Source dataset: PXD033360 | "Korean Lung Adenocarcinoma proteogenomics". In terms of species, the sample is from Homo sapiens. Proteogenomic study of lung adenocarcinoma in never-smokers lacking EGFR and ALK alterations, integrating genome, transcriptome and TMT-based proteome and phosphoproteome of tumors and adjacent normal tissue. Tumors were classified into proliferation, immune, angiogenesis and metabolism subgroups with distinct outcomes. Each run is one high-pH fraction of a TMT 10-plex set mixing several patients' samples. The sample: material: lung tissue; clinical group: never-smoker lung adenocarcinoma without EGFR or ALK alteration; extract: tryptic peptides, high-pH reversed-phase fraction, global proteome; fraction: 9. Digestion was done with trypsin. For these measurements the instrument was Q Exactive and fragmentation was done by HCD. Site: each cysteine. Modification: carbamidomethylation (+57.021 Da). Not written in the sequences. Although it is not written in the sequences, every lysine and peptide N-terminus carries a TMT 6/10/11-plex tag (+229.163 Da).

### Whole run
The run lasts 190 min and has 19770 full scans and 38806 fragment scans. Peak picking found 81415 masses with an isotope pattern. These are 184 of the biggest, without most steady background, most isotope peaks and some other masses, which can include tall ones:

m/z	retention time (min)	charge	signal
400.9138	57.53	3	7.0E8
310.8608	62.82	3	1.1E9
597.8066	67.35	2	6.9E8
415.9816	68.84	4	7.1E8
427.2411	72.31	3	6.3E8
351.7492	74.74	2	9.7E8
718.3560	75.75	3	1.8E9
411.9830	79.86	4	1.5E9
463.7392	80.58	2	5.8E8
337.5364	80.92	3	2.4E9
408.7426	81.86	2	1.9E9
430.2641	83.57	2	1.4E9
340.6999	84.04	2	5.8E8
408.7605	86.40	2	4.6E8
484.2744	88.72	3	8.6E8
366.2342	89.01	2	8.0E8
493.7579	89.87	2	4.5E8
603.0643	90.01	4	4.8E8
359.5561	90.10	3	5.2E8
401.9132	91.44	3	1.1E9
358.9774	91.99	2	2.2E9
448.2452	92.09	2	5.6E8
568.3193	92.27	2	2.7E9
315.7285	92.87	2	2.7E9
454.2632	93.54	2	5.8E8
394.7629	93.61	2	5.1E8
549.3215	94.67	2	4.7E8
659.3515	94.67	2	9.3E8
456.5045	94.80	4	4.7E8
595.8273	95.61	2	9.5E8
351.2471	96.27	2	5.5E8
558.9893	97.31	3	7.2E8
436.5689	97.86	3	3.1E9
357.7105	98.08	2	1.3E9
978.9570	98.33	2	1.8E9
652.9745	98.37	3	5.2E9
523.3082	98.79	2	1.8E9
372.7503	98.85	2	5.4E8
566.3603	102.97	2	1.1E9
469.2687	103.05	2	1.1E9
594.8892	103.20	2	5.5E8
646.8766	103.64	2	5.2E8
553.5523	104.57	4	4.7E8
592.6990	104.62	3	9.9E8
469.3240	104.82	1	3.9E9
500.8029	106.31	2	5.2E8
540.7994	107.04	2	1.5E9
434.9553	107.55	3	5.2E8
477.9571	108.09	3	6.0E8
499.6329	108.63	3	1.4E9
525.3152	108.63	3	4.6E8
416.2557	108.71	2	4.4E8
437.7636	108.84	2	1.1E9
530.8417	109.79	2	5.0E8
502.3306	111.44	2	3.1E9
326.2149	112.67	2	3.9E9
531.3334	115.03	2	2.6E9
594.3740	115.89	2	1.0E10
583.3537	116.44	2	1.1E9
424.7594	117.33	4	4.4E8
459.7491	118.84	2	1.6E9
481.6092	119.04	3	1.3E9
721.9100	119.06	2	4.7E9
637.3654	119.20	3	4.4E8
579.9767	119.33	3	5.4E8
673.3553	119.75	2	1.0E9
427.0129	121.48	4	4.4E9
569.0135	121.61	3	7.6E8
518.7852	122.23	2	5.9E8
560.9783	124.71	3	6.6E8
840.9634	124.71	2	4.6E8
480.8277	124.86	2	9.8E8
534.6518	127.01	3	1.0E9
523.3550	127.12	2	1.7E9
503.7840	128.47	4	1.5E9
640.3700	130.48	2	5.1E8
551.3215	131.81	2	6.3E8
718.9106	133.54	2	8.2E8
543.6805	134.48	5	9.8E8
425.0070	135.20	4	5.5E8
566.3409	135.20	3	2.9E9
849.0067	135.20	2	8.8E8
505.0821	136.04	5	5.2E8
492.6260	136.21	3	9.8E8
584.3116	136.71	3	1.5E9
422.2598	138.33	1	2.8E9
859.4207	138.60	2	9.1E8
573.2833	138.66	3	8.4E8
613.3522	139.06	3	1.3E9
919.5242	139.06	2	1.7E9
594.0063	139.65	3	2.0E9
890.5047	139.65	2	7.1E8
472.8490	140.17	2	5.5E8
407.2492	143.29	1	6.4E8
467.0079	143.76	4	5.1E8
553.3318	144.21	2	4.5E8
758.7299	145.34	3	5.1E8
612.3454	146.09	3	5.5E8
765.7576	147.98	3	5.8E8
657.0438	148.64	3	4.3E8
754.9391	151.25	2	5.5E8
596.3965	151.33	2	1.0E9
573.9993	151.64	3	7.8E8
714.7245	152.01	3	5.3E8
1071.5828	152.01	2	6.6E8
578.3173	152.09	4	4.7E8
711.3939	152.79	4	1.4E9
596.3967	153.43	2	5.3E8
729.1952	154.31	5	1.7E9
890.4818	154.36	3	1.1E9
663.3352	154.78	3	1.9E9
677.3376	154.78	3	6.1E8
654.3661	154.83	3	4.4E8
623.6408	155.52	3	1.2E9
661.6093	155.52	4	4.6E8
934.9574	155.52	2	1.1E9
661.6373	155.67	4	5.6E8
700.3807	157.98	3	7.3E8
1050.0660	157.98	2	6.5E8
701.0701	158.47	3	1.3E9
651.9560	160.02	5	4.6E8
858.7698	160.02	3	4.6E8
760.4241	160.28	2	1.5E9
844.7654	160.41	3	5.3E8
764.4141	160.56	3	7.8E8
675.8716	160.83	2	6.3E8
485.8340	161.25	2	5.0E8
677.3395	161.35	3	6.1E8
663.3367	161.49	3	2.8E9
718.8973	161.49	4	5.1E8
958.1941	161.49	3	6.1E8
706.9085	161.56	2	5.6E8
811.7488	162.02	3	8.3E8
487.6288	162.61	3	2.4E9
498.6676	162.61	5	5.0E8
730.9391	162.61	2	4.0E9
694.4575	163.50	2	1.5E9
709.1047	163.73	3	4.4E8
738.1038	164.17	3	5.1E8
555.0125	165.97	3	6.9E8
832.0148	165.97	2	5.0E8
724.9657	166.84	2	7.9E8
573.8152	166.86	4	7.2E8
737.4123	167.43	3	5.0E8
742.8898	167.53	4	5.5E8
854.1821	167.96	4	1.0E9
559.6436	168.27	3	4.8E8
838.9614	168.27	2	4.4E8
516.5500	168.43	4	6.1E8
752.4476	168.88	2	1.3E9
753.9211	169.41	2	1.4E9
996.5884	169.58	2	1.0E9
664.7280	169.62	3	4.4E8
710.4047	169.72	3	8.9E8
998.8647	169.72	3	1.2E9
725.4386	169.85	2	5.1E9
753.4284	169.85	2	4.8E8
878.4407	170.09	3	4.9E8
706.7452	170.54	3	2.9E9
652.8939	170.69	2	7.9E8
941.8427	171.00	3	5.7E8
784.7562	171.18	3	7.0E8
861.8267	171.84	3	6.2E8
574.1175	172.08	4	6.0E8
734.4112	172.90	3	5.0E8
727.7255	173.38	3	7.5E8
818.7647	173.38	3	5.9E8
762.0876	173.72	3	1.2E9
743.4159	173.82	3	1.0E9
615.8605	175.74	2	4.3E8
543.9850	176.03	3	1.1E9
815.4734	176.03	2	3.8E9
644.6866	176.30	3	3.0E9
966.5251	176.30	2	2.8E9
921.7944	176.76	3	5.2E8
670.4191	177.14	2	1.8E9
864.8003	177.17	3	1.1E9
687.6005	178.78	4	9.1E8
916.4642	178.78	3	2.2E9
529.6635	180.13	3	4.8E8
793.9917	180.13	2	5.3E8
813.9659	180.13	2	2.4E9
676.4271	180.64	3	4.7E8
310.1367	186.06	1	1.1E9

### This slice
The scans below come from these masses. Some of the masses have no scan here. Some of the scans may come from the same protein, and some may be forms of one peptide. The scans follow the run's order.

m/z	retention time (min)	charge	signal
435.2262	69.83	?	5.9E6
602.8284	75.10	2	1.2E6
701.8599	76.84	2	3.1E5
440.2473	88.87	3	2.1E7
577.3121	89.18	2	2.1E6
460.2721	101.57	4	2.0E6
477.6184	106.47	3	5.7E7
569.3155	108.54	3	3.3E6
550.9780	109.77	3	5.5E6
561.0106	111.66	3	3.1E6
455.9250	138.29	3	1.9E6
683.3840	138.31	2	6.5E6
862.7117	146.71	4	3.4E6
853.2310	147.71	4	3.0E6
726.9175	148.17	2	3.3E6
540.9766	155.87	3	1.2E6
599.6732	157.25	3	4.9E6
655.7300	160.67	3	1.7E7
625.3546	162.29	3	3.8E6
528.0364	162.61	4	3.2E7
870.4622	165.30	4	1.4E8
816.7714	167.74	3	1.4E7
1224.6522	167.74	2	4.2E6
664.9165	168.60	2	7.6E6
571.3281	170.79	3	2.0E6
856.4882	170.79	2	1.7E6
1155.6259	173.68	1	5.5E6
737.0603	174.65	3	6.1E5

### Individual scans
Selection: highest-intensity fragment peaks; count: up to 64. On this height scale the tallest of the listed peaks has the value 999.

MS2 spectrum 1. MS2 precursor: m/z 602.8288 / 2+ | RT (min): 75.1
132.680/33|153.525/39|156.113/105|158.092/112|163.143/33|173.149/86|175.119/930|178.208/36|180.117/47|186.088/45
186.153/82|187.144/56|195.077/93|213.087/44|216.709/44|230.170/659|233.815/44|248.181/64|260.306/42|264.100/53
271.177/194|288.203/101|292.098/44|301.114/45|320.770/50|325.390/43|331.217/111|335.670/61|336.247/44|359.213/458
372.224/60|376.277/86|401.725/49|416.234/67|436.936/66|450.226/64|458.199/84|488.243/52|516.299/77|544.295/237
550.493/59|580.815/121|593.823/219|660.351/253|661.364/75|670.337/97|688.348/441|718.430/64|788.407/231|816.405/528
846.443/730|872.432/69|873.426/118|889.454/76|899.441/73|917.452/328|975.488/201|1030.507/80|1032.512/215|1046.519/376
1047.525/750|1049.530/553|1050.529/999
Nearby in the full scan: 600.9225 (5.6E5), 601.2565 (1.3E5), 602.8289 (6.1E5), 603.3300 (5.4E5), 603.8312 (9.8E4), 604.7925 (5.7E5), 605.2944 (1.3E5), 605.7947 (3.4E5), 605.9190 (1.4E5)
Sequence: EGQGSQTLR
Probability: 99%
From: Proton-coupled zinc antiporter SLC30A9, mitochondrial (SLC30A9, Q6PML9)
Fragment annotation: y1-NH3 158.092, y1 175.119, internal GQ 186.088, whole tag 230.170, y2-NH3 271.177, y2 288.203, a1 331.217, b1 359.213, y3-NH3 372.224, b2 416.234, a3 516.299, b3 544.295, precursor-H2O++ 593.823, a5 660.351, y6 661.364, b5-H2O 670.337, b5 688.348, a6 788.407, b6 816.405, y8 846.443, a7 889.454, b7-H2O 899.441, b7 917.452

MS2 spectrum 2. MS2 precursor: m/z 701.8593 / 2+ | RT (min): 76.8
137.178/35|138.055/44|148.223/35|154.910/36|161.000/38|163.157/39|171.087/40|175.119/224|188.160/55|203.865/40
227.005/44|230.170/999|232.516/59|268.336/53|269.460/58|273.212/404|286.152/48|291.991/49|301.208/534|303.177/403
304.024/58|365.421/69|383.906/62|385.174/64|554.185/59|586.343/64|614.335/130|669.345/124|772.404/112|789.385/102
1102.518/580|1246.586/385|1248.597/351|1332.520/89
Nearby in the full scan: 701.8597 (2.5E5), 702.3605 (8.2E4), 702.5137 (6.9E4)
Sequence: APSEASAQEQR
Probability: 80%
Also possible: another sequence or form 20%
From: rRNA methyltransferase 3, mitochondrial (MRM3, Q9HC36), if the peptide is right
Fragment annotation: y1 175.119, whole tag 230.170, a1 273.212, y2-NH3 286.152, b1 301.208, y2 303.177, internal PSEA 385.174, a4 586.343, b4 614.335, b6 772.404, y7 789.385, y10 1102.518

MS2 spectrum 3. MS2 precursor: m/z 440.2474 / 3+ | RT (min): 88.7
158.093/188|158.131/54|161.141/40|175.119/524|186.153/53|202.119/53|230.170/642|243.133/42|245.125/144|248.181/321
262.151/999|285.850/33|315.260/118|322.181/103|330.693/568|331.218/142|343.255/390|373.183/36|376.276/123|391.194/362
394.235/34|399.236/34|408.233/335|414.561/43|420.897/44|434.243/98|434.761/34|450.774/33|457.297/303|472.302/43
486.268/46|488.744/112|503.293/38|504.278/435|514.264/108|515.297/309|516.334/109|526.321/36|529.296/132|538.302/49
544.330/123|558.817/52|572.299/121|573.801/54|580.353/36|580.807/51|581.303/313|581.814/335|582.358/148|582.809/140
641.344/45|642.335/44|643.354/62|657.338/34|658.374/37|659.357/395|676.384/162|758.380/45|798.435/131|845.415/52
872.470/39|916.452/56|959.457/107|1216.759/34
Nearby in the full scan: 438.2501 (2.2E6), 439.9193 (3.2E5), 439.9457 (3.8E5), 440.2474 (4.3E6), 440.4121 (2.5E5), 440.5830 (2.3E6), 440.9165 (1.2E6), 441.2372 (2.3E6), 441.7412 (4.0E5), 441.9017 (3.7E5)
Sequence: LNSDRLESR
Probability: 99%
From: Unconventional myosin-XVIIIa (MYO18A, Q92614)
Fragment annotation: y1-NH3 158.093, y1 175.119, whole tag 230.170, internal LE 243.133, y2-NH3 245.125, y2 262.151, a1 315.260, y5-NH3++ 322.181, y5++ 330.693, b1 343.255, y3-H2O 373.183, y3 391.194, internal RLE 399.236, b5++ 408.233, precursor-H2O+++ 434.243, b2 457.297, y4-H2O 486.268, y8++ 488.744, y4 504.278, internal DRLE 514.264, a3 516.334, b3-H2O 526.321, b7++ 529.296, b3 544.330, b4-H2O 641.344, b4-NH3 642.335, y5-NH3 643.354, b4 659.357, y6-NH3 758.380, b5-NH3 798.435, y7-NH3 845.415, y8-NH3 959.457

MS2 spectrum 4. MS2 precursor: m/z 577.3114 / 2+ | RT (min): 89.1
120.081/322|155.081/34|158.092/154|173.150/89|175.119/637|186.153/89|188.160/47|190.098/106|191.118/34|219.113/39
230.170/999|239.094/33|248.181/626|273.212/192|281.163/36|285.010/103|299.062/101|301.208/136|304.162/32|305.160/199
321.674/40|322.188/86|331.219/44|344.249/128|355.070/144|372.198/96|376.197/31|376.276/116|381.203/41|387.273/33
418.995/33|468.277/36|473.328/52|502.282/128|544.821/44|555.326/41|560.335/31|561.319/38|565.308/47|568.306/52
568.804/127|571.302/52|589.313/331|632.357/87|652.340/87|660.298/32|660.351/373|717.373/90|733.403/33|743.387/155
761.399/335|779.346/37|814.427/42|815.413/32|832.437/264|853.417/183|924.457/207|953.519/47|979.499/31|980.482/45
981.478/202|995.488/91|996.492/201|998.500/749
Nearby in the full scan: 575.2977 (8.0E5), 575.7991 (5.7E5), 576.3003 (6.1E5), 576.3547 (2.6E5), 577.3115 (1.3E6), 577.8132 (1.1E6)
Sequence: ASEFPAFR
Probability: 25%
Also possible: another sequence or form 75%
From: Dynein axonemal heavy chain 12 (DNAH12, Q6ZR08), if the peptide is right
Fragment annotation: immonium F 120.081, y1-NH3 158.092, y1 175.119, whole tag 230.170, a1 273.212, b1 301.208, y2-NH3 305.160, y2 322.188, y3-NH3 376.197, precursor-H2O++ 568.306, precursor-NH3++ 568.804, a5 733.403, b5-H2O 743.387, b5 761.399, b6-H2O 814.427, b6 832.437, y7 853.417, b7 979.499

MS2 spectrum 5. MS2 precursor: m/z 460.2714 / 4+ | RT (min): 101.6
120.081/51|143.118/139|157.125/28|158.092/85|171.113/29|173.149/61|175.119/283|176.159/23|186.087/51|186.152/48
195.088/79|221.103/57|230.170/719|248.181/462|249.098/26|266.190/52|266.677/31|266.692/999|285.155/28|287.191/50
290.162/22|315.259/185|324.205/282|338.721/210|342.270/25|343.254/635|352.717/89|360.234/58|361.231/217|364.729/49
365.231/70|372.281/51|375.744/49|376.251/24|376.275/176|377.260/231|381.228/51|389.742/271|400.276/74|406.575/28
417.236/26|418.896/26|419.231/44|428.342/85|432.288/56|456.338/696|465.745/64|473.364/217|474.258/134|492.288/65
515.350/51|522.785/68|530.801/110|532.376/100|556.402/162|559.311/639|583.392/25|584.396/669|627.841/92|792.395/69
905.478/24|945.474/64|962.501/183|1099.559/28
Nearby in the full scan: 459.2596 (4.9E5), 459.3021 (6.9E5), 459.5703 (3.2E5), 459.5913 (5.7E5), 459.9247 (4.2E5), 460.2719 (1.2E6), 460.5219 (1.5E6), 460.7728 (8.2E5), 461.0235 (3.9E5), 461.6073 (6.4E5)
Sequence: LLQHGINADDKR
Probability: 99%
From: Importin-9 (IPO9, Q96P70)
Fragment annotation: internal GI-CO 143.118, y1-NH3 158.092, internal GI 171.113, y1 175.119, internal NA 186.087, internal HG 195.088, whole tag 230.170, y2++ 266.692, internal GIN 285.155, a1 315.259, y3++ 324.205, b1 343.254, b4-NH3++ 352.717, b4++ 361.231, b5-NH3++ 381.228, b5++ 389.742, y5++ 417.236, y9+++ 418.896, a2 428.342, b2 456.338, y6-NH3++ 465.745, y6++ 474.258, y2-NH3 515.350, y7++ 530.801, y2 532.376, a3 556.402, y8++ 559.311, b3 584.396, y9++ 627.841

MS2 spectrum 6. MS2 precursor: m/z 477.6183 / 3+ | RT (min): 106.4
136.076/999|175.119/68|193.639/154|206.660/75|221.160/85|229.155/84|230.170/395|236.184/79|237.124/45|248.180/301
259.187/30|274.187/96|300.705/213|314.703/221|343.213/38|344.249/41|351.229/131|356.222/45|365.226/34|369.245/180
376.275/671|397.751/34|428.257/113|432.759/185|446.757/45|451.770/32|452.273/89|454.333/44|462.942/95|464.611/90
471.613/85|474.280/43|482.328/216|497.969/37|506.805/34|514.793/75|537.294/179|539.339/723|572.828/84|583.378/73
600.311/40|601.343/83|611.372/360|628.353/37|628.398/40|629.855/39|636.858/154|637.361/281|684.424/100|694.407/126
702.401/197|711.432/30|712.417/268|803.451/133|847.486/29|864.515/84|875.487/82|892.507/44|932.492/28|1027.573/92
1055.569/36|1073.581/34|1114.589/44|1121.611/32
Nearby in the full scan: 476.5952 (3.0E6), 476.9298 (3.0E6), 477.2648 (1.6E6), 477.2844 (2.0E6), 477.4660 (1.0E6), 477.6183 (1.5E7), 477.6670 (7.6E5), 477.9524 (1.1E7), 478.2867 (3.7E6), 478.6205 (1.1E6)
Sequence: RLETYYK
Probability: 99%
From: Adenylate kinase isoenzyme 1 (AK1, P00568)
Fragment annotation: immonium Y 136.076, b1++ 193.639, whole tag 230.170, b3++ 314.703, b4-H2O++ 356.222, b4++ 365.226, y1 376.275, b5++ 446.757, precursor-H2O+++ 471.613, b2-NH3 482.328, y2 539.339, b3-NH3 611.372, b3 628.398, y3 702.401, b4-H2O 711.432, b4-NH3 712.417, y4 803.451, a5 864.515, b5-NH3 875.487, b5 892.507, y5 932.492, y6-H2O 1027.573, b6 1055.569

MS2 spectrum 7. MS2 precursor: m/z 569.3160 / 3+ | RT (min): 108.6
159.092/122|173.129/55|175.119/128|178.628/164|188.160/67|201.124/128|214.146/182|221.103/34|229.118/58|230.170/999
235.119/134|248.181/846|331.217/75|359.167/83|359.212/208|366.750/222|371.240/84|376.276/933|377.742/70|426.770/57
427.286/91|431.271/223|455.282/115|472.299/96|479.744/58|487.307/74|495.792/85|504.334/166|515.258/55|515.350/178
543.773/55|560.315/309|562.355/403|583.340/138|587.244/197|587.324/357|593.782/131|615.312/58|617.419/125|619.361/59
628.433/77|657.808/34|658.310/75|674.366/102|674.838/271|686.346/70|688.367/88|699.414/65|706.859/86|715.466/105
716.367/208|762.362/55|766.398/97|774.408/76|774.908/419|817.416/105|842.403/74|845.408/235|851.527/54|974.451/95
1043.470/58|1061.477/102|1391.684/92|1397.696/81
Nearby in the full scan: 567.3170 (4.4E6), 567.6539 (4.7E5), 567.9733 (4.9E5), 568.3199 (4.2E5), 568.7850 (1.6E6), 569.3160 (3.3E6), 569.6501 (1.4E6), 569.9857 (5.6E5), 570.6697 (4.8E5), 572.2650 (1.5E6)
Sequence: ELDEEESIRK
Probability: 99%
From: KIF-binding protein (KIFBP, Q96EK5)
Fragment annotation: whole tag 230.170, a1 331.217, b1 359.212, y4++ 366.750, y1 376.276, y5++ 431.271, b2 472.299, y6++ 495.792, y2-NH3 515.350, y7++ 560.315, b3 587.324, y3-NH3 628.433, y9++ 674.366, a4 688.367, y4-NH3 715.466, b4 716.367, a5 817.416, b5 845.408, b6 974.451, b7-H2O 1043.470, b7 1061.477

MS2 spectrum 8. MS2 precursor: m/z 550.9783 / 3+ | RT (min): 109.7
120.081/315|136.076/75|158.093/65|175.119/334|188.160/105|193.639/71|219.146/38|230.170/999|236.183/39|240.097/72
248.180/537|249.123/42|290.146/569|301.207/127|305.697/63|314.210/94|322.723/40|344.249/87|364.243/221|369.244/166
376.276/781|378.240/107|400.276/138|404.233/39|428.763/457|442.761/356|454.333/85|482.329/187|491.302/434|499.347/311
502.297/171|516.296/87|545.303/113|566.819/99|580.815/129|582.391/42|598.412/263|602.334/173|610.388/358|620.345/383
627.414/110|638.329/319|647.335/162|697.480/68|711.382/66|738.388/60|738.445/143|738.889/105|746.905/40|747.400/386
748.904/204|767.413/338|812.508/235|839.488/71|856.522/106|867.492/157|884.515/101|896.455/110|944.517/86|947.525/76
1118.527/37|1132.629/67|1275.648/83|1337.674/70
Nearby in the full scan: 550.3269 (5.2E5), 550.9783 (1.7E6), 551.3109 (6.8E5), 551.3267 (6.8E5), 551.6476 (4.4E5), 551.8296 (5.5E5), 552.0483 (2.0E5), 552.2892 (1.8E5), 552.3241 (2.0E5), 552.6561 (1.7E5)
Sequence: RLQQEFEDK
Probability: 99%
From: Unconventional myosin-XVIIIa (MYO18A, Q92614)
Fragment annotation: immonium F 120.081, b1++ 193.639, whole tag 230.170, b3-NH3++ 305.697, b3++ 314.210, y1 376.276, b4++ 378.240, b5++ 442.761, b2-NH3 482.329, y2 491.302, b6++ 516.296, precursor-NH3+++ 545.303, b7++ 580.815, y3-H2O 602.334, b3-NH3 610.388, y3 620.345, b3 627.414, b8++ 638.329, b4-NH3 738.445, y4 767.413, a5 856.522, b5-NH3 867.492, b5 884.515, y5 896.455, b8 1275.648

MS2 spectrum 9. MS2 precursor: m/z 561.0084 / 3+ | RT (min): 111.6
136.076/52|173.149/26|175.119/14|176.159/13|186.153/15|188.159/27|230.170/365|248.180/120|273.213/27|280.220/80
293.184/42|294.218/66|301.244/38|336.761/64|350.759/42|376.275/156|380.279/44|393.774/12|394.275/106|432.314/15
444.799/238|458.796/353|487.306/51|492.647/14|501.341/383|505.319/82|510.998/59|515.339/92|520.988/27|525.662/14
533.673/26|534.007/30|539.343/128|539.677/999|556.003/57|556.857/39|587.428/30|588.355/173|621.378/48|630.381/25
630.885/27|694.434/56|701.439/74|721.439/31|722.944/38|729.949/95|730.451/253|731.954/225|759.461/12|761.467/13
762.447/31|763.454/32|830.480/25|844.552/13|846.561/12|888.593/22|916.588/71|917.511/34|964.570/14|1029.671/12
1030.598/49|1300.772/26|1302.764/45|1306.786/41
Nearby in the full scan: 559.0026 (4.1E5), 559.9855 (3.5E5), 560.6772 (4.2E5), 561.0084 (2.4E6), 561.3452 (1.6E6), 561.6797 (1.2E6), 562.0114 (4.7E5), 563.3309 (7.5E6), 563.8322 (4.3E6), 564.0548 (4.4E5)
Sequence: KLSEIM(ox)EK
Probability: 99%
From: Adenylate kinase isoenzyme 1 (AK1, P00568)
Fragment annotation: whole tag 230.170, b1++ 294.218, b2++ 350.759, y1 376.275, b3++ 394.275, b4++ 458.796, y2-H2O 487.306, y2 505.319, b5++ 515.339, precursor-CH4SO+++ 539.677, b1 587.428, y3-CH4SO 588.355, y4-CH4SO 701.439, y5-CH4SO 830.480, a4 888.593, b4 916.588, y6-CH4SO 917.511, b5 1029.671, y7-CH4SO 1030.598

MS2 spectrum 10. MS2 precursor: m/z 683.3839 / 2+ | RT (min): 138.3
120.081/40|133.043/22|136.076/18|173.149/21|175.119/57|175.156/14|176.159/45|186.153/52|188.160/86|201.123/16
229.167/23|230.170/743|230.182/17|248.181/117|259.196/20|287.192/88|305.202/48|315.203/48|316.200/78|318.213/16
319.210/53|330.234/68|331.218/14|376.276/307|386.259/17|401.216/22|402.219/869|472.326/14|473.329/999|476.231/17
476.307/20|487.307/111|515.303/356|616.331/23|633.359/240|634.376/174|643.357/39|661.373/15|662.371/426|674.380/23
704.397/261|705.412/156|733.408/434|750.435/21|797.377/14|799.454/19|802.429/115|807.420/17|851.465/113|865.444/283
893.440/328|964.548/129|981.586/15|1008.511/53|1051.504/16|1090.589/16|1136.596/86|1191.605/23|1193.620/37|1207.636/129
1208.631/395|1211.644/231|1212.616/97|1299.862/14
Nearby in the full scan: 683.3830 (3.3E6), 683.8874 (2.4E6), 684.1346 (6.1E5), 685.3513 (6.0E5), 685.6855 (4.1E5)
Sequence: GDLFACPK
Probability: 99%
From: ADP-ribose glycohydrolase OARD1 (OARD1, Q9Y530)
Fragment annotation: immonium F 120.081, immonium C(cam) 133.043, whole tag 230.170, a1 259.196, b1 287.192, y1 376.276, b2 402.219, y2 473.329, a3 487.307, b3 515.303, y3-NH3 616.331, y3 633.359, a4 634.376, b4 662.371, precursor-H2O++ 674.380, y4 704.397, a5 705.412, b5 733.408, y5 851.465, a6 865.444, b6 893.440, y6 964.548

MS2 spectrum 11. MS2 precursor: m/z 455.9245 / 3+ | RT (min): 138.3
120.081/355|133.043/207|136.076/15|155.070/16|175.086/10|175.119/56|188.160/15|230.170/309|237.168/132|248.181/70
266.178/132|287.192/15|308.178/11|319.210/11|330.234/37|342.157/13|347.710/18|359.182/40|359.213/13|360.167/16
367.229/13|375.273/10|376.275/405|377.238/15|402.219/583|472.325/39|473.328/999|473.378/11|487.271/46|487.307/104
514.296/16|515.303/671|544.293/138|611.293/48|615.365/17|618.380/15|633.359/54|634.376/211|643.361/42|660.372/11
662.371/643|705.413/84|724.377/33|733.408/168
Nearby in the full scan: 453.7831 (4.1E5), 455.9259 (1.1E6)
Same neutral mass as scan 10, in a different charge state and at about the same time. Shared peaks include that scan's b1, b2, b3, b4, b5, y1, y2 and y3.
Sequence: GDLFACPK
Probability: 99%
From: ADP-ribose glycohydrolase OARD1 (OARD1, Q9Y530)
Fragment annotation: immonium F 120.081, immonium C(cam) 133.043, whole tag 230.170, y2++ 237.168, b1 287.192, y1 376.275, b2 402.219, y2 473.328, a3 487.307, b3 515.303, y3 633.359, a4 634.376, b4 662.371, a5 705.413, b5 733.408

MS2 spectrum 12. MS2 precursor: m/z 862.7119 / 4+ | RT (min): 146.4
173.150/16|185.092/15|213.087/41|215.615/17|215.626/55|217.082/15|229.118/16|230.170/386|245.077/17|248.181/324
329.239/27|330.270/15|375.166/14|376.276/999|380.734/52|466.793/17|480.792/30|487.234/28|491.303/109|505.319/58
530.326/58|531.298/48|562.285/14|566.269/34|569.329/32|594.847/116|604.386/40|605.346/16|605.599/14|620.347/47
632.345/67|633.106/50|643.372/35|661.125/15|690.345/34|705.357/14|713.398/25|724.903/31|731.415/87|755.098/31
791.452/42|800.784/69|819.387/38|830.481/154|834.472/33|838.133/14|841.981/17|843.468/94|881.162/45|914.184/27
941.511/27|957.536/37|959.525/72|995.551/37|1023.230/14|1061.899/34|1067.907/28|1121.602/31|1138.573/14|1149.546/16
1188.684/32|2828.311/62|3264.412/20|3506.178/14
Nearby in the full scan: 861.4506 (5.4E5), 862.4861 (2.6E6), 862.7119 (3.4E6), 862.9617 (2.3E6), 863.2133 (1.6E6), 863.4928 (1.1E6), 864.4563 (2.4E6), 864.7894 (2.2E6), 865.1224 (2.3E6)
Sequence: no confident match

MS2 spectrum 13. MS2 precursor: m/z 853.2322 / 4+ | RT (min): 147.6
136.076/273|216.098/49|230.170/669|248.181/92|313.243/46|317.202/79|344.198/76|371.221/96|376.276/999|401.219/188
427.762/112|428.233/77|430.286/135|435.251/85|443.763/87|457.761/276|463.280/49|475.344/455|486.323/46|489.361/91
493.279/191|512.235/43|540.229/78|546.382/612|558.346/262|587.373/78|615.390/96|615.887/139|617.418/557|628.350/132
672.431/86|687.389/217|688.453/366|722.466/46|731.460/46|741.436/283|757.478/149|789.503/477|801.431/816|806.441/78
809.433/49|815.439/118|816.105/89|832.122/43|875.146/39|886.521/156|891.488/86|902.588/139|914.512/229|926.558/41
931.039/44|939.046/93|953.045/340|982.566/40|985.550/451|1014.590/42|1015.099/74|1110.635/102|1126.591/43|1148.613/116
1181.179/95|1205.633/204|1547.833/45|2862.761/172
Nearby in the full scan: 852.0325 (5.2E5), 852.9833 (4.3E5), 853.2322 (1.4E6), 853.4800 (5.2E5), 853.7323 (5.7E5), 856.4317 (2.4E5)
Sequence: SLQENIAYGLTQKPTM(ox)EEITAAAVK
Probability: 90%
From: Antigen peptide transporter 1 (TAP1, Q03518)
Fragment annotation: immonium Y 136.076, whole tag 230.170, b1 317.202, y1 376.276, b2 430.286, y2 475.344, internal QK 486.323, y3 546.382, b3 558.346, internal TQK 587.373, y4 617.418, b4 687.389, y5 688.453, y6 789.503, b5 801.431, a6 886.521, y7 902.588, b6 914.512, b13++ 953.045, b7 985.550, b8 1148.613, b9 1205.633, b12 1547.833

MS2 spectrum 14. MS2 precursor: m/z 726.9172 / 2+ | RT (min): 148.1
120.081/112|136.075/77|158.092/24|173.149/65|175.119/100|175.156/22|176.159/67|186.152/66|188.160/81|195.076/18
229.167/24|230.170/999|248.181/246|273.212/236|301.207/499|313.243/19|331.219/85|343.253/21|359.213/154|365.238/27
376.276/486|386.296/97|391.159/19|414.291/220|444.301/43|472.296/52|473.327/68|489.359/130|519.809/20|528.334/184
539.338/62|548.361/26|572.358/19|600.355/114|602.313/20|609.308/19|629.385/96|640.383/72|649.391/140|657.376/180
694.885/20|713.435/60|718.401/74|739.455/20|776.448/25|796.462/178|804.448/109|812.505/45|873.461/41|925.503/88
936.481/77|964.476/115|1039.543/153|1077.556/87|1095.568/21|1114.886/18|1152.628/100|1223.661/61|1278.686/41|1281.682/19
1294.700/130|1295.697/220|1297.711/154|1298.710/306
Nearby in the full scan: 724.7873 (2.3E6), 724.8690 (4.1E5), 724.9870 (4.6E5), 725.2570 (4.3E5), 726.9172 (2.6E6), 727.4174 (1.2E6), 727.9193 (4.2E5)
Sequence: AINEFCLK
Probability: 99%
From: Proton-coupled zinc antiporter SLC30A9, mitochondrial (SLC30A9, Q6PML9)
Fragment annotation: immonium F 120.081, whole tag 230.170, a1 273.212, b1 301.207, y1 376.276, a2 386.296, internal NEF 391.159, b2 414.291, y2 489.359, b3 528.334, a4 629.385, y3 649.391, b4 657.376, precursor-NH3++ 718.401, a5 776.448, y4 796.462, b5 804.448, y5 925.503, a6 936.481, b6 964.476, y6 1039.543, b7 1077.556, y7 1152.628

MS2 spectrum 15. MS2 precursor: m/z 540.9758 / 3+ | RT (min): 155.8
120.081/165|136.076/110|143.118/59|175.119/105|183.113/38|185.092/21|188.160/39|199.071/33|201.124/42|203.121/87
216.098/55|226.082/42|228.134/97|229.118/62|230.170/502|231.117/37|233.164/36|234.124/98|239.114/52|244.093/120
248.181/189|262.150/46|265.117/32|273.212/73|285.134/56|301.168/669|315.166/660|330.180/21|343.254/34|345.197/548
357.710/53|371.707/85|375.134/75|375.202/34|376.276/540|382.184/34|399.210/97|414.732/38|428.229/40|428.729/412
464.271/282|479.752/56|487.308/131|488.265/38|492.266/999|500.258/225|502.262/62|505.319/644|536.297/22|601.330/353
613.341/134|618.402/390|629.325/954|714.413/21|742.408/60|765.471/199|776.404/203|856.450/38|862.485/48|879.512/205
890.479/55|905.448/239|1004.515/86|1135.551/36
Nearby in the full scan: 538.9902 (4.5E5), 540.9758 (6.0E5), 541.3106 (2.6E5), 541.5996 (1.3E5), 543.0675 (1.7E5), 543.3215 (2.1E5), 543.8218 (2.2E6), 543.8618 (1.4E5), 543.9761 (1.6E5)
Sequence: DFHINFLEK
Probability: 99%
From: Alanine aminotransferase 2 (GPT2, Q8TD30)
Fragment annotation: immonium F 120.081, internal IN 228.134, whole tag 230.170, internal FH 285.134, b3++ 315.166, b1 345.197, b4++ 371.707, internal INF 375.202, y1 376.276, b5++ 428.729, a2 464.271, y2-H2O 487.308, b2 492.266, b6++ 502.262, y2 505.319, a3 601.330, y3 618.402, b3 629.325, a4 714.413, b4 742.408, y4 765.471, b5 856.450, y5-NH3 862.485, y5 879.512

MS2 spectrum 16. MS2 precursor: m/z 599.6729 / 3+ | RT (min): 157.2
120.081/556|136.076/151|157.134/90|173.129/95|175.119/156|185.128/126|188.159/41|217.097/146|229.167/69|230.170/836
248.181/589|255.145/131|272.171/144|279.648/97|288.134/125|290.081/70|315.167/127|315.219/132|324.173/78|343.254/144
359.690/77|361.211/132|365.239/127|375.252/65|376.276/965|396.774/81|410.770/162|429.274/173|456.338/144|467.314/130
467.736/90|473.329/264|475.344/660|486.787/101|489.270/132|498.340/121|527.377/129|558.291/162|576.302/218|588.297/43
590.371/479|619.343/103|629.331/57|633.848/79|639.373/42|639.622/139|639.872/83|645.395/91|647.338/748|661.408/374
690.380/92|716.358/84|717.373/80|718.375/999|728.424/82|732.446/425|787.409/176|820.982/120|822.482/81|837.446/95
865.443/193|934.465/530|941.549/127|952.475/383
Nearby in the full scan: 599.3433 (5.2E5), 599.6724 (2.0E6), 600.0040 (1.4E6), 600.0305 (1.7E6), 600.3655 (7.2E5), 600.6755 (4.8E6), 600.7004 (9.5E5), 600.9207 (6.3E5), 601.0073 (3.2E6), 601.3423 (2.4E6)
Sequence: MQSAAFSIAADVK
Probability: 99%
From: YLP motif-containing protein 1 (YLPM1, P49750)
Fragment annotation: immonium F 120.081, internal IA-CO 157.134, internal IA 185.128, whole tag 230.170, b1 361.211, y1 376.276, y2 475.344, b2 489.270, b3-H2O 558.291, b3 576.302, y3 590.371, a4 619.343, b4-H2O 629.331, b4 647.338, y4 661.408, a5 690.380, b5 718.375, y5 732.446, a6 837.446, b6 865.443, b7-H2O 934.465, b7 952.475

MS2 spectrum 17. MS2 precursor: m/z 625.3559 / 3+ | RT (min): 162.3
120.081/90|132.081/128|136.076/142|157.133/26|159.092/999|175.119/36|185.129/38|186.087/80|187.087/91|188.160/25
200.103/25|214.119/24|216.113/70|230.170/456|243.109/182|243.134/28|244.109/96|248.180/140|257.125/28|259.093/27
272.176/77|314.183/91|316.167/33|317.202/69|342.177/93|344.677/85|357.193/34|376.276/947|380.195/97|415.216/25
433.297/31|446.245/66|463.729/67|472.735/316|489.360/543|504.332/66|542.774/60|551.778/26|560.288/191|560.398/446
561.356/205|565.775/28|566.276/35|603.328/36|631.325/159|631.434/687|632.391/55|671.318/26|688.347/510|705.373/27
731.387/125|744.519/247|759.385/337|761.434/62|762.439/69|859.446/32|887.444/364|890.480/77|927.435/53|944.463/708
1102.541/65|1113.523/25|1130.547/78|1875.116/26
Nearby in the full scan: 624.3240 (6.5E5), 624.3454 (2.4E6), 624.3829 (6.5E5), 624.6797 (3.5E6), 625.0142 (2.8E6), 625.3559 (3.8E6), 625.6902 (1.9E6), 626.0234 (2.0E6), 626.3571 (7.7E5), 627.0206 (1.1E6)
Sequence: SENAGAQGWLAALK
Probability: 99%
From: Antigen peptide transporter 1 (TAP1, Q03518)
Fragment annotation: internal LA-CO 157.133, immonium W 159.092, internal LA 185.129, internal NA 186.087, internal AQ 200.103, internal GW-CO 216.113, whole tag 230.170, internal NAG 243.109, internal GW 244.109, internal GAQ 257.125, b1 317.202, internal GWL 357.193, y1 376.276, b2 446.245, y2 489.360, b3 560.288, y3 560.398, a4 603.328, b4 631.325, y4 631.434, b5-NH3 671.318, b5 688.347, a6 731.387, y5 744.519, b6 759.385, a7 859.446, b7 887.444, b8-NH3 927.435, b8 944.463, b9-NH3 1113.523, b9 1130.547

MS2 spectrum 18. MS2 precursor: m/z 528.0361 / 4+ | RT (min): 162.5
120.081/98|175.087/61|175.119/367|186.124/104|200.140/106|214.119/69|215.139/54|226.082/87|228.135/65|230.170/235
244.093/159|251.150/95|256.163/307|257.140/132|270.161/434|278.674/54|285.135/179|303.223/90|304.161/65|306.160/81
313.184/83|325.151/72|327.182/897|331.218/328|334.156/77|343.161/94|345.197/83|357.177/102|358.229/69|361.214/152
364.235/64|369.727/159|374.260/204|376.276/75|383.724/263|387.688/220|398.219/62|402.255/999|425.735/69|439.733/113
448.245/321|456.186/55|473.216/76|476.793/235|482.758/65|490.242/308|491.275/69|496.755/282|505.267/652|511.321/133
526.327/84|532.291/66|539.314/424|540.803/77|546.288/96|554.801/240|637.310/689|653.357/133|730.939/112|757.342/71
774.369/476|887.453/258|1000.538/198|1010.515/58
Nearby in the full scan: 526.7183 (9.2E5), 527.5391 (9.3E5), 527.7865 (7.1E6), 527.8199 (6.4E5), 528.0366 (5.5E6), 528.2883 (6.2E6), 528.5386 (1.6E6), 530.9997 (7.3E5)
Sequence: TAHNLENVLIHFWER with an M+1 precursor
Probability: 99%
From: E3 ubiquitin-protein ligase listerin (LTN1, O94822)
Fragment annotation: immonium F 120.081, y1 175.119, internal NV-CO 186.124, internal NL-CO 200.140, internal NV 214.119, internal EN-H2O 226.082, internal NL 228.135, whole tag 230.170, internal EN 244.093, internal IH 251.150, internal HF-CO 257.140, b3++ 270.161, internal HF 285.135, a1 303.223, y2 304.161, internal FW-CO 306.160, internal ENV-H2O 325.151, b4++ 327.182, b1 331.218, internal FW 334.156, internal ENV 343.161, internal NLE 357.177, internal LIH 364.235, a2 374.260, b5++ 383.724, y5++ 387.688, internal IHF 398.219, b2 402.255, b6-NH3++ 439.733, b6++ 448.245, y3-NH3 473.216, y3 490.242, b11+++ 491.275, b7-NH3++ 496.755, b7++ 505.267, a3 511.321, b3 539.314, b8-NH3++ 546.288, b8++ 554.801, y4 637.310, b4 653.357, y5-NH3 757.342, y5 774.369, y6 887.453, y7 1000.538

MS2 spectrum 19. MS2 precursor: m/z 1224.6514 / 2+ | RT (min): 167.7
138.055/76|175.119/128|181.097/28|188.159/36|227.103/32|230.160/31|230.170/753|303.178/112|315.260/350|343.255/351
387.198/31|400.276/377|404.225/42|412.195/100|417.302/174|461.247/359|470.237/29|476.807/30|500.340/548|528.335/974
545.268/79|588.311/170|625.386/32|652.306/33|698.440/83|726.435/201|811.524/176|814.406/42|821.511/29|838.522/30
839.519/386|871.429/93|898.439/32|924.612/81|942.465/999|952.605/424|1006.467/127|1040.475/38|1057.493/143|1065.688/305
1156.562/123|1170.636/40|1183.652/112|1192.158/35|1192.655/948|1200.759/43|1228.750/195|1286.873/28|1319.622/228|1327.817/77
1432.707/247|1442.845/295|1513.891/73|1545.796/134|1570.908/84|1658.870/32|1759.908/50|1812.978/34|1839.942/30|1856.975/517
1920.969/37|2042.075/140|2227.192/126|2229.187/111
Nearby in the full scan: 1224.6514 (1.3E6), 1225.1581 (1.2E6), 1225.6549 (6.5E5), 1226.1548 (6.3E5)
Sequence: IGQPTLLLYVDAGPETM(ox)TQR
Probability: 99%
From: Adenylate kinase isoenzyme 1 (AK1, P00568)
Fragment annotation: y1 175.119, internal PE 227.103, whole tag 230.170, y2 303.178, a1 315.260, b1 343.255, y3-NH3 387.198, b2 400.276, y3 404.225, a3 500.340, b3 528.335, y5-CH4SO 588.311, b4 625.386, y5 652.306, a5 698.440, b5 726.435, a6 811.524, y7-CH4SO 814.406, b6-H2O 821.511, b6 839.519, y8-CH4SO 871.429, a7 924.612, y9-CH4SO 942.465, b7 952.605, y9 1006.467, y10-CH4SO 1057.493, b8 1065.688, y11-CH4SO 1156.562, precursor-CH4SO++ 1192.655, a9 1200.759, b9 1228.750, y12-CH4SO 1319.622, b10 1327.817, y13-CH4SO 1432.707, b11 1442.845, b12 1513.891, y14-CH4SO 1545.796, b13 1570.908, y15-CH4SO 1658.870, y17-CH4SO 1856.975, y17 1920.969

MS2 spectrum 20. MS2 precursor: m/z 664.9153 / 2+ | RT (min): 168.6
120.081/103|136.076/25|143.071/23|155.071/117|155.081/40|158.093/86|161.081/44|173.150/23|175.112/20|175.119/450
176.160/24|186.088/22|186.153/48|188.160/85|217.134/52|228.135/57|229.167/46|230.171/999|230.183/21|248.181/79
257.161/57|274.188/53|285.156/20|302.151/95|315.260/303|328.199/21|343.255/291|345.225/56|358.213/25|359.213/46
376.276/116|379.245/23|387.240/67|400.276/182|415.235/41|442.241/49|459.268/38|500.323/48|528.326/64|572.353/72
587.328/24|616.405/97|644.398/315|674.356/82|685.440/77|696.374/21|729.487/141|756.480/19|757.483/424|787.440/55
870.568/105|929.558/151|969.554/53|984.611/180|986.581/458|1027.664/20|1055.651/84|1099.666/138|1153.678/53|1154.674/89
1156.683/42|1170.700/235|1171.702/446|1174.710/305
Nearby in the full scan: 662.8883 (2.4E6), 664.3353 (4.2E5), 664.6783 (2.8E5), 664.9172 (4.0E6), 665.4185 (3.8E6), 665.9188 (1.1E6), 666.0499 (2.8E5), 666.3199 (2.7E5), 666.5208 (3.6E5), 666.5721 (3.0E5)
Sequence: LGPFLLNAVR
Probability: 99%
From: TRPM8 channel-associated factor 1 (TCAF1, Q9Y4C2)
Fragment annotation: immonium F 120.081, internal GP 155.081, y1-NH3 158.093, y1 175.119, internal NA 186.088, internal LN 228.135, whole tag 230.171, y2-NH3 257.161, y2 274.188, internal NAV 285.156, internal GPF 302.151, a1 315.260, y3-NH3 328.199, b1 343.255, y3 345.225, internal PFL 358.213, b2 400.276, internal GPFL 415.235, y4-NH3 442.241, y4 459.268, y5 572.353, a4 616.405, b4 644.398, y6 685.440, a5 729.487, b5 757.483, b6 870.568, y8 929.558, y9-NH3 969.554, b7 984.611, y9 986.581, b8 1055.651

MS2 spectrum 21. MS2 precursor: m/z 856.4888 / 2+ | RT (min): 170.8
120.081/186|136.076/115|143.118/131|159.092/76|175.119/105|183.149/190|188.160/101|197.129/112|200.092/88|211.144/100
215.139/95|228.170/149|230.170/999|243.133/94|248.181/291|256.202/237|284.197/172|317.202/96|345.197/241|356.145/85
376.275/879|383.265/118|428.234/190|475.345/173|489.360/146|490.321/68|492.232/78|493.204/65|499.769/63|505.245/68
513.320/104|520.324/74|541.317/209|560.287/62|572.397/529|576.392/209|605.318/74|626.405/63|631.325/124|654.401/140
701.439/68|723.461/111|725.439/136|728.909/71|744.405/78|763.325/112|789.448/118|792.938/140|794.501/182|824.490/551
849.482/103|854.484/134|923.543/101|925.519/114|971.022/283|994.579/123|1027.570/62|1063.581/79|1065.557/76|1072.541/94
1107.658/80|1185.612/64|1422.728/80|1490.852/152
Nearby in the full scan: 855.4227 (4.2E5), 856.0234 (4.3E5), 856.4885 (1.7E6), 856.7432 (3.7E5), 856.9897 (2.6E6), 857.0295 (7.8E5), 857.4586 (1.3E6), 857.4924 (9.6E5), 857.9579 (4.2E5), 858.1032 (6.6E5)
Sequence: DM(ox)LLAEAFSLK
Probability: 99%
From: Unconventional myosin-XVIIIa (MYO18A, Q92614)
Fragment annotation: immonium F 120.081, whole tag 230.170, a1 317.202, b1 345.197, y1 376.275, b2-CH4SO 428.234, y2 489.360, b2 492.232, b3-CH4SO 541.317, y3 576.392, b3 605.318, b4-CH4SO 654.401, y4 723.461, b5-CH4SO 725.439, b5 789.448, y5 794.501, precursor-CH4SO++ 824.490, b6-CH4SO 854.484, y6 923.543, b7-CH4SO 925.519, y7 994.579, y8 1107.658

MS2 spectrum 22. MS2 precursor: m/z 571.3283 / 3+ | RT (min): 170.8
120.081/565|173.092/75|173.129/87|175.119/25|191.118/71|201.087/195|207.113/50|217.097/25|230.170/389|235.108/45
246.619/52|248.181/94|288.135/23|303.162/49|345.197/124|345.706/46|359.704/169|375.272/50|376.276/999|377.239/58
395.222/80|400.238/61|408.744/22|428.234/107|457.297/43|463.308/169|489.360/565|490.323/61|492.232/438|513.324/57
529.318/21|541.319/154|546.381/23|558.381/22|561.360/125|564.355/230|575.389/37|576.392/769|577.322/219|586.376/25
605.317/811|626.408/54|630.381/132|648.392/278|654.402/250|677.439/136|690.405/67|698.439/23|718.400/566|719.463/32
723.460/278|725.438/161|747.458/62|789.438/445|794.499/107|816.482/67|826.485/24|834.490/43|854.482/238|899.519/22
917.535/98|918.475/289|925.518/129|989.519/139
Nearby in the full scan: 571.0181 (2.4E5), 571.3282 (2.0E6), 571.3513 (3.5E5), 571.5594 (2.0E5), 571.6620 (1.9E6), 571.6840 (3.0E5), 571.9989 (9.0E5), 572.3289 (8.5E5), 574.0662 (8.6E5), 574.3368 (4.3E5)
Same neutral mass as scan 21, in a different charge state and at about the same time. The peaks in common include that scan's b2, b3, b5, y1, y2, y3, y4 and y5.
Sequence: DM(ox)LLAEAFSLK
Probability: 99%
From: Unconventional myosin-XVIIIa (MYO18A, Q92614)
Fragment annotation: immonium F 120.081, internal AE-CO 173.092, internal AE 201.087, internal FS-CO 207.113, internal FS-H2O 217.097, whole tag 230.170, internal FS 235.108, b1 345.197, y1 376.276, b2-CH4SO 428.234, y2 489.360, b2 492.232, b3-CH4SO 541.319, y3-H2O 558.381, y3 576.392, a3 577.322, b3 605.317, b4-CH4SO 654.402, a4 690.405, b4 718.400, y4 723.460, b5-CH4SO 725.438, b5 789.438, y5 794.499, b6-CH4SO 854.482, b6 918.475, b7-CH4SO 925.518, b7 989.519
Probably co-isolated: FLASVSTVLTSK (3+), giving y2 463.308, b2 490.323, b3 561.360, y3 564.355, b4 648.392, y4 677.439, b5 747.458, b6 834.490

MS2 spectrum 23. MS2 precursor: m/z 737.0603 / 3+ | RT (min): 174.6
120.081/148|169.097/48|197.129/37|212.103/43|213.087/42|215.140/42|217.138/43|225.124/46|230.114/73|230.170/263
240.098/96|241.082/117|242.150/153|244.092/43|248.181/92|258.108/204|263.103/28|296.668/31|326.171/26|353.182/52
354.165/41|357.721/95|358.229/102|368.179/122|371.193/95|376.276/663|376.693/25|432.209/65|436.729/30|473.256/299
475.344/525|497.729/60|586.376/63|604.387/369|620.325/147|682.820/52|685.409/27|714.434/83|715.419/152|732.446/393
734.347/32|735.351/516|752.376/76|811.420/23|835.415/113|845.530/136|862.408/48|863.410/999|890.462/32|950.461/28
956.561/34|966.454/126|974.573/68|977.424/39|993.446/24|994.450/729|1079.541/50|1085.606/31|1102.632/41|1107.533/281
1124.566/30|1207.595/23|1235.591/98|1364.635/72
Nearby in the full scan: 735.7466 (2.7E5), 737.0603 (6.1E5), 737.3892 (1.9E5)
Sequence: QDFDQMLQEIQEVK
Probability: 99%
From: Proton-coupled zinc antiporter SLC30A9, mitochondrial (SLC30A9, Q6PML9)
Fragment annotation: immonium F 120.081, internal QE-CO 230.114, whole tag 230.170, internal QE-H2O 240.098, internal LQ 242.150, internal DQ 244.092, internal QE 258.108, internal DF 263.103, internal LQE-H2O 353.182, y4-H2O++ 357.721, b1 358.229, internal LQE 371.193, y1 376.276, b2 473.256, y2 475.344, y3-H2O 586.376, y3 604.387, b3 620.325, y4-H2O 714.434, y4-NH3 715.419, y4 732.446, b4 735.351, a5 835.415, y5 845.530, b5 863.410, y6-H2O 956.561, a6 966.454, y6 974.573, b6-NH3 977.424, b6 994.450, a7 1079.541, y7-NH3 1085.606, y7 1102.632, b7 1107.533, a8 1207.595, b8 1235.591, b9 1364.635

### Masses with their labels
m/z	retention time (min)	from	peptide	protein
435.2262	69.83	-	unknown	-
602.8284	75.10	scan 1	EGQGSQTLR	SLC30A9
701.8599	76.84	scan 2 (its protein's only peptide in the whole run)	APSEASAQEQR (uncertain)	MRM3, if the peptide is right (rests on one peptide)
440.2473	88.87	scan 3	LNSDRLESR	MYO18A
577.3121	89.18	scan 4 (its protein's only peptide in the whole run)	ASEFPAFR (only a guess)	DNAH12, if the peptide is right (rests on one peptide)
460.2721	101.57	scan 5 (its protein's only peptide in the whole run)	LLQHGINADDKR	IPO9 (rests on one peptide)
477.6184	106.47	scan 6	RLETYYK	AK1
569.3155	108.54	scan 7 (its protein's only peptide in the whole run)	ELDEEESIRK	KIFBP (rests on one peptide)
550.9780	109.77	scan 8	RLQQEFEDK	MYO18A
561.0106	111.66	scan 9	KLSEIM(ox)EK	AK1
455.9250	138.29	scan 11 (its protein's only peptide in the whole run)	GDLFACPK	OARD1 (rests on one peptide)
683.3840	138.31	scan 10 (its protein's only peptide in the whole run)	GDLFACPK	OARD1 (rests on one peptide)
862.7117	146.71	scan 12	unknown	-
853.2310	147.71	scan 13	SLQENIAYGLTQKPTM(ox)EEITAAAVK	TAP1
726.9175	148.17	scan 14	AINEFCLK	SLC30A9
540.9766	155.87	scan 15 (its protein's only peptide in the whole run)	DFHINFLEK	GPT2 (rests on one peptide)
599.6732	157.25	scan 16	MQSAAFSIAADVK	YLPM1
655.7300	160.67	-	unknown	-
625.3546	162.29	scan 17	SENAGAQGWLAALK	TAP1
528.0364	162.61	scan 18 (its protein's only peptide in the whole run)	TAHNLENVLIHFWER with an M+1 precursor	LTN1 (rests on one peptide)
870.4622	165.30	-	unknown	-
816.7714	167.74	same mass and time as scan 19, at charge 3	IGQPTLLLYVDAGPETM(ox)TQR	AK1
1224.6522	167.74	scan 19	IGQPTLLLYVDAGPETM(ox)TQR	AK1
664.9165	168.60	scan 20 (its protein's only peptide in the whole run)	LGPFLLNAVR	TCAF1 (rests on one peptide)
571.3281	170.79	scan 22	DM(ox)LLAEAFSLK	MYO18A
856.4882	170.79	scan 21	DM(ox)LLAEAFSLK	MYO18A
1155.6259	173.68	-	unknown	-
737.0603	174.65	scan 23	QDFDQMLQEIQEVK	SLC30A9

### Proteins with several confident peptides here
- Scans 1, 14 and 23: 3 peptides of Proton-coupled zinc antiporter SLC30A9, mitochondrial (SLC30A9, Q6PML9). These scans cover residues 74-82, 136-143 and 509-522 of its 568 residues.
- Scans 3, 8, 21 and 22: 3 peptides of Unconventional myosin-XVIIIa (MYO18A, Q92614). These scans cover residues 1282-1290, 1388-1396 and 1489-1499 of its 2054 residues.
- Scans 6, 9 and 19: 3 peptides of Adenylate kinase isoenzyme 1 (AK1, P00568). These scans cover residues 56-63, 109-128 and 149-155 of its 194 residues.
- Scans 13 and 17: 2 peptides of Antigen peptide transporter 1 (TAP1, Q03518). These scans cover residues 84-97 and 594-618 of its 748 residues.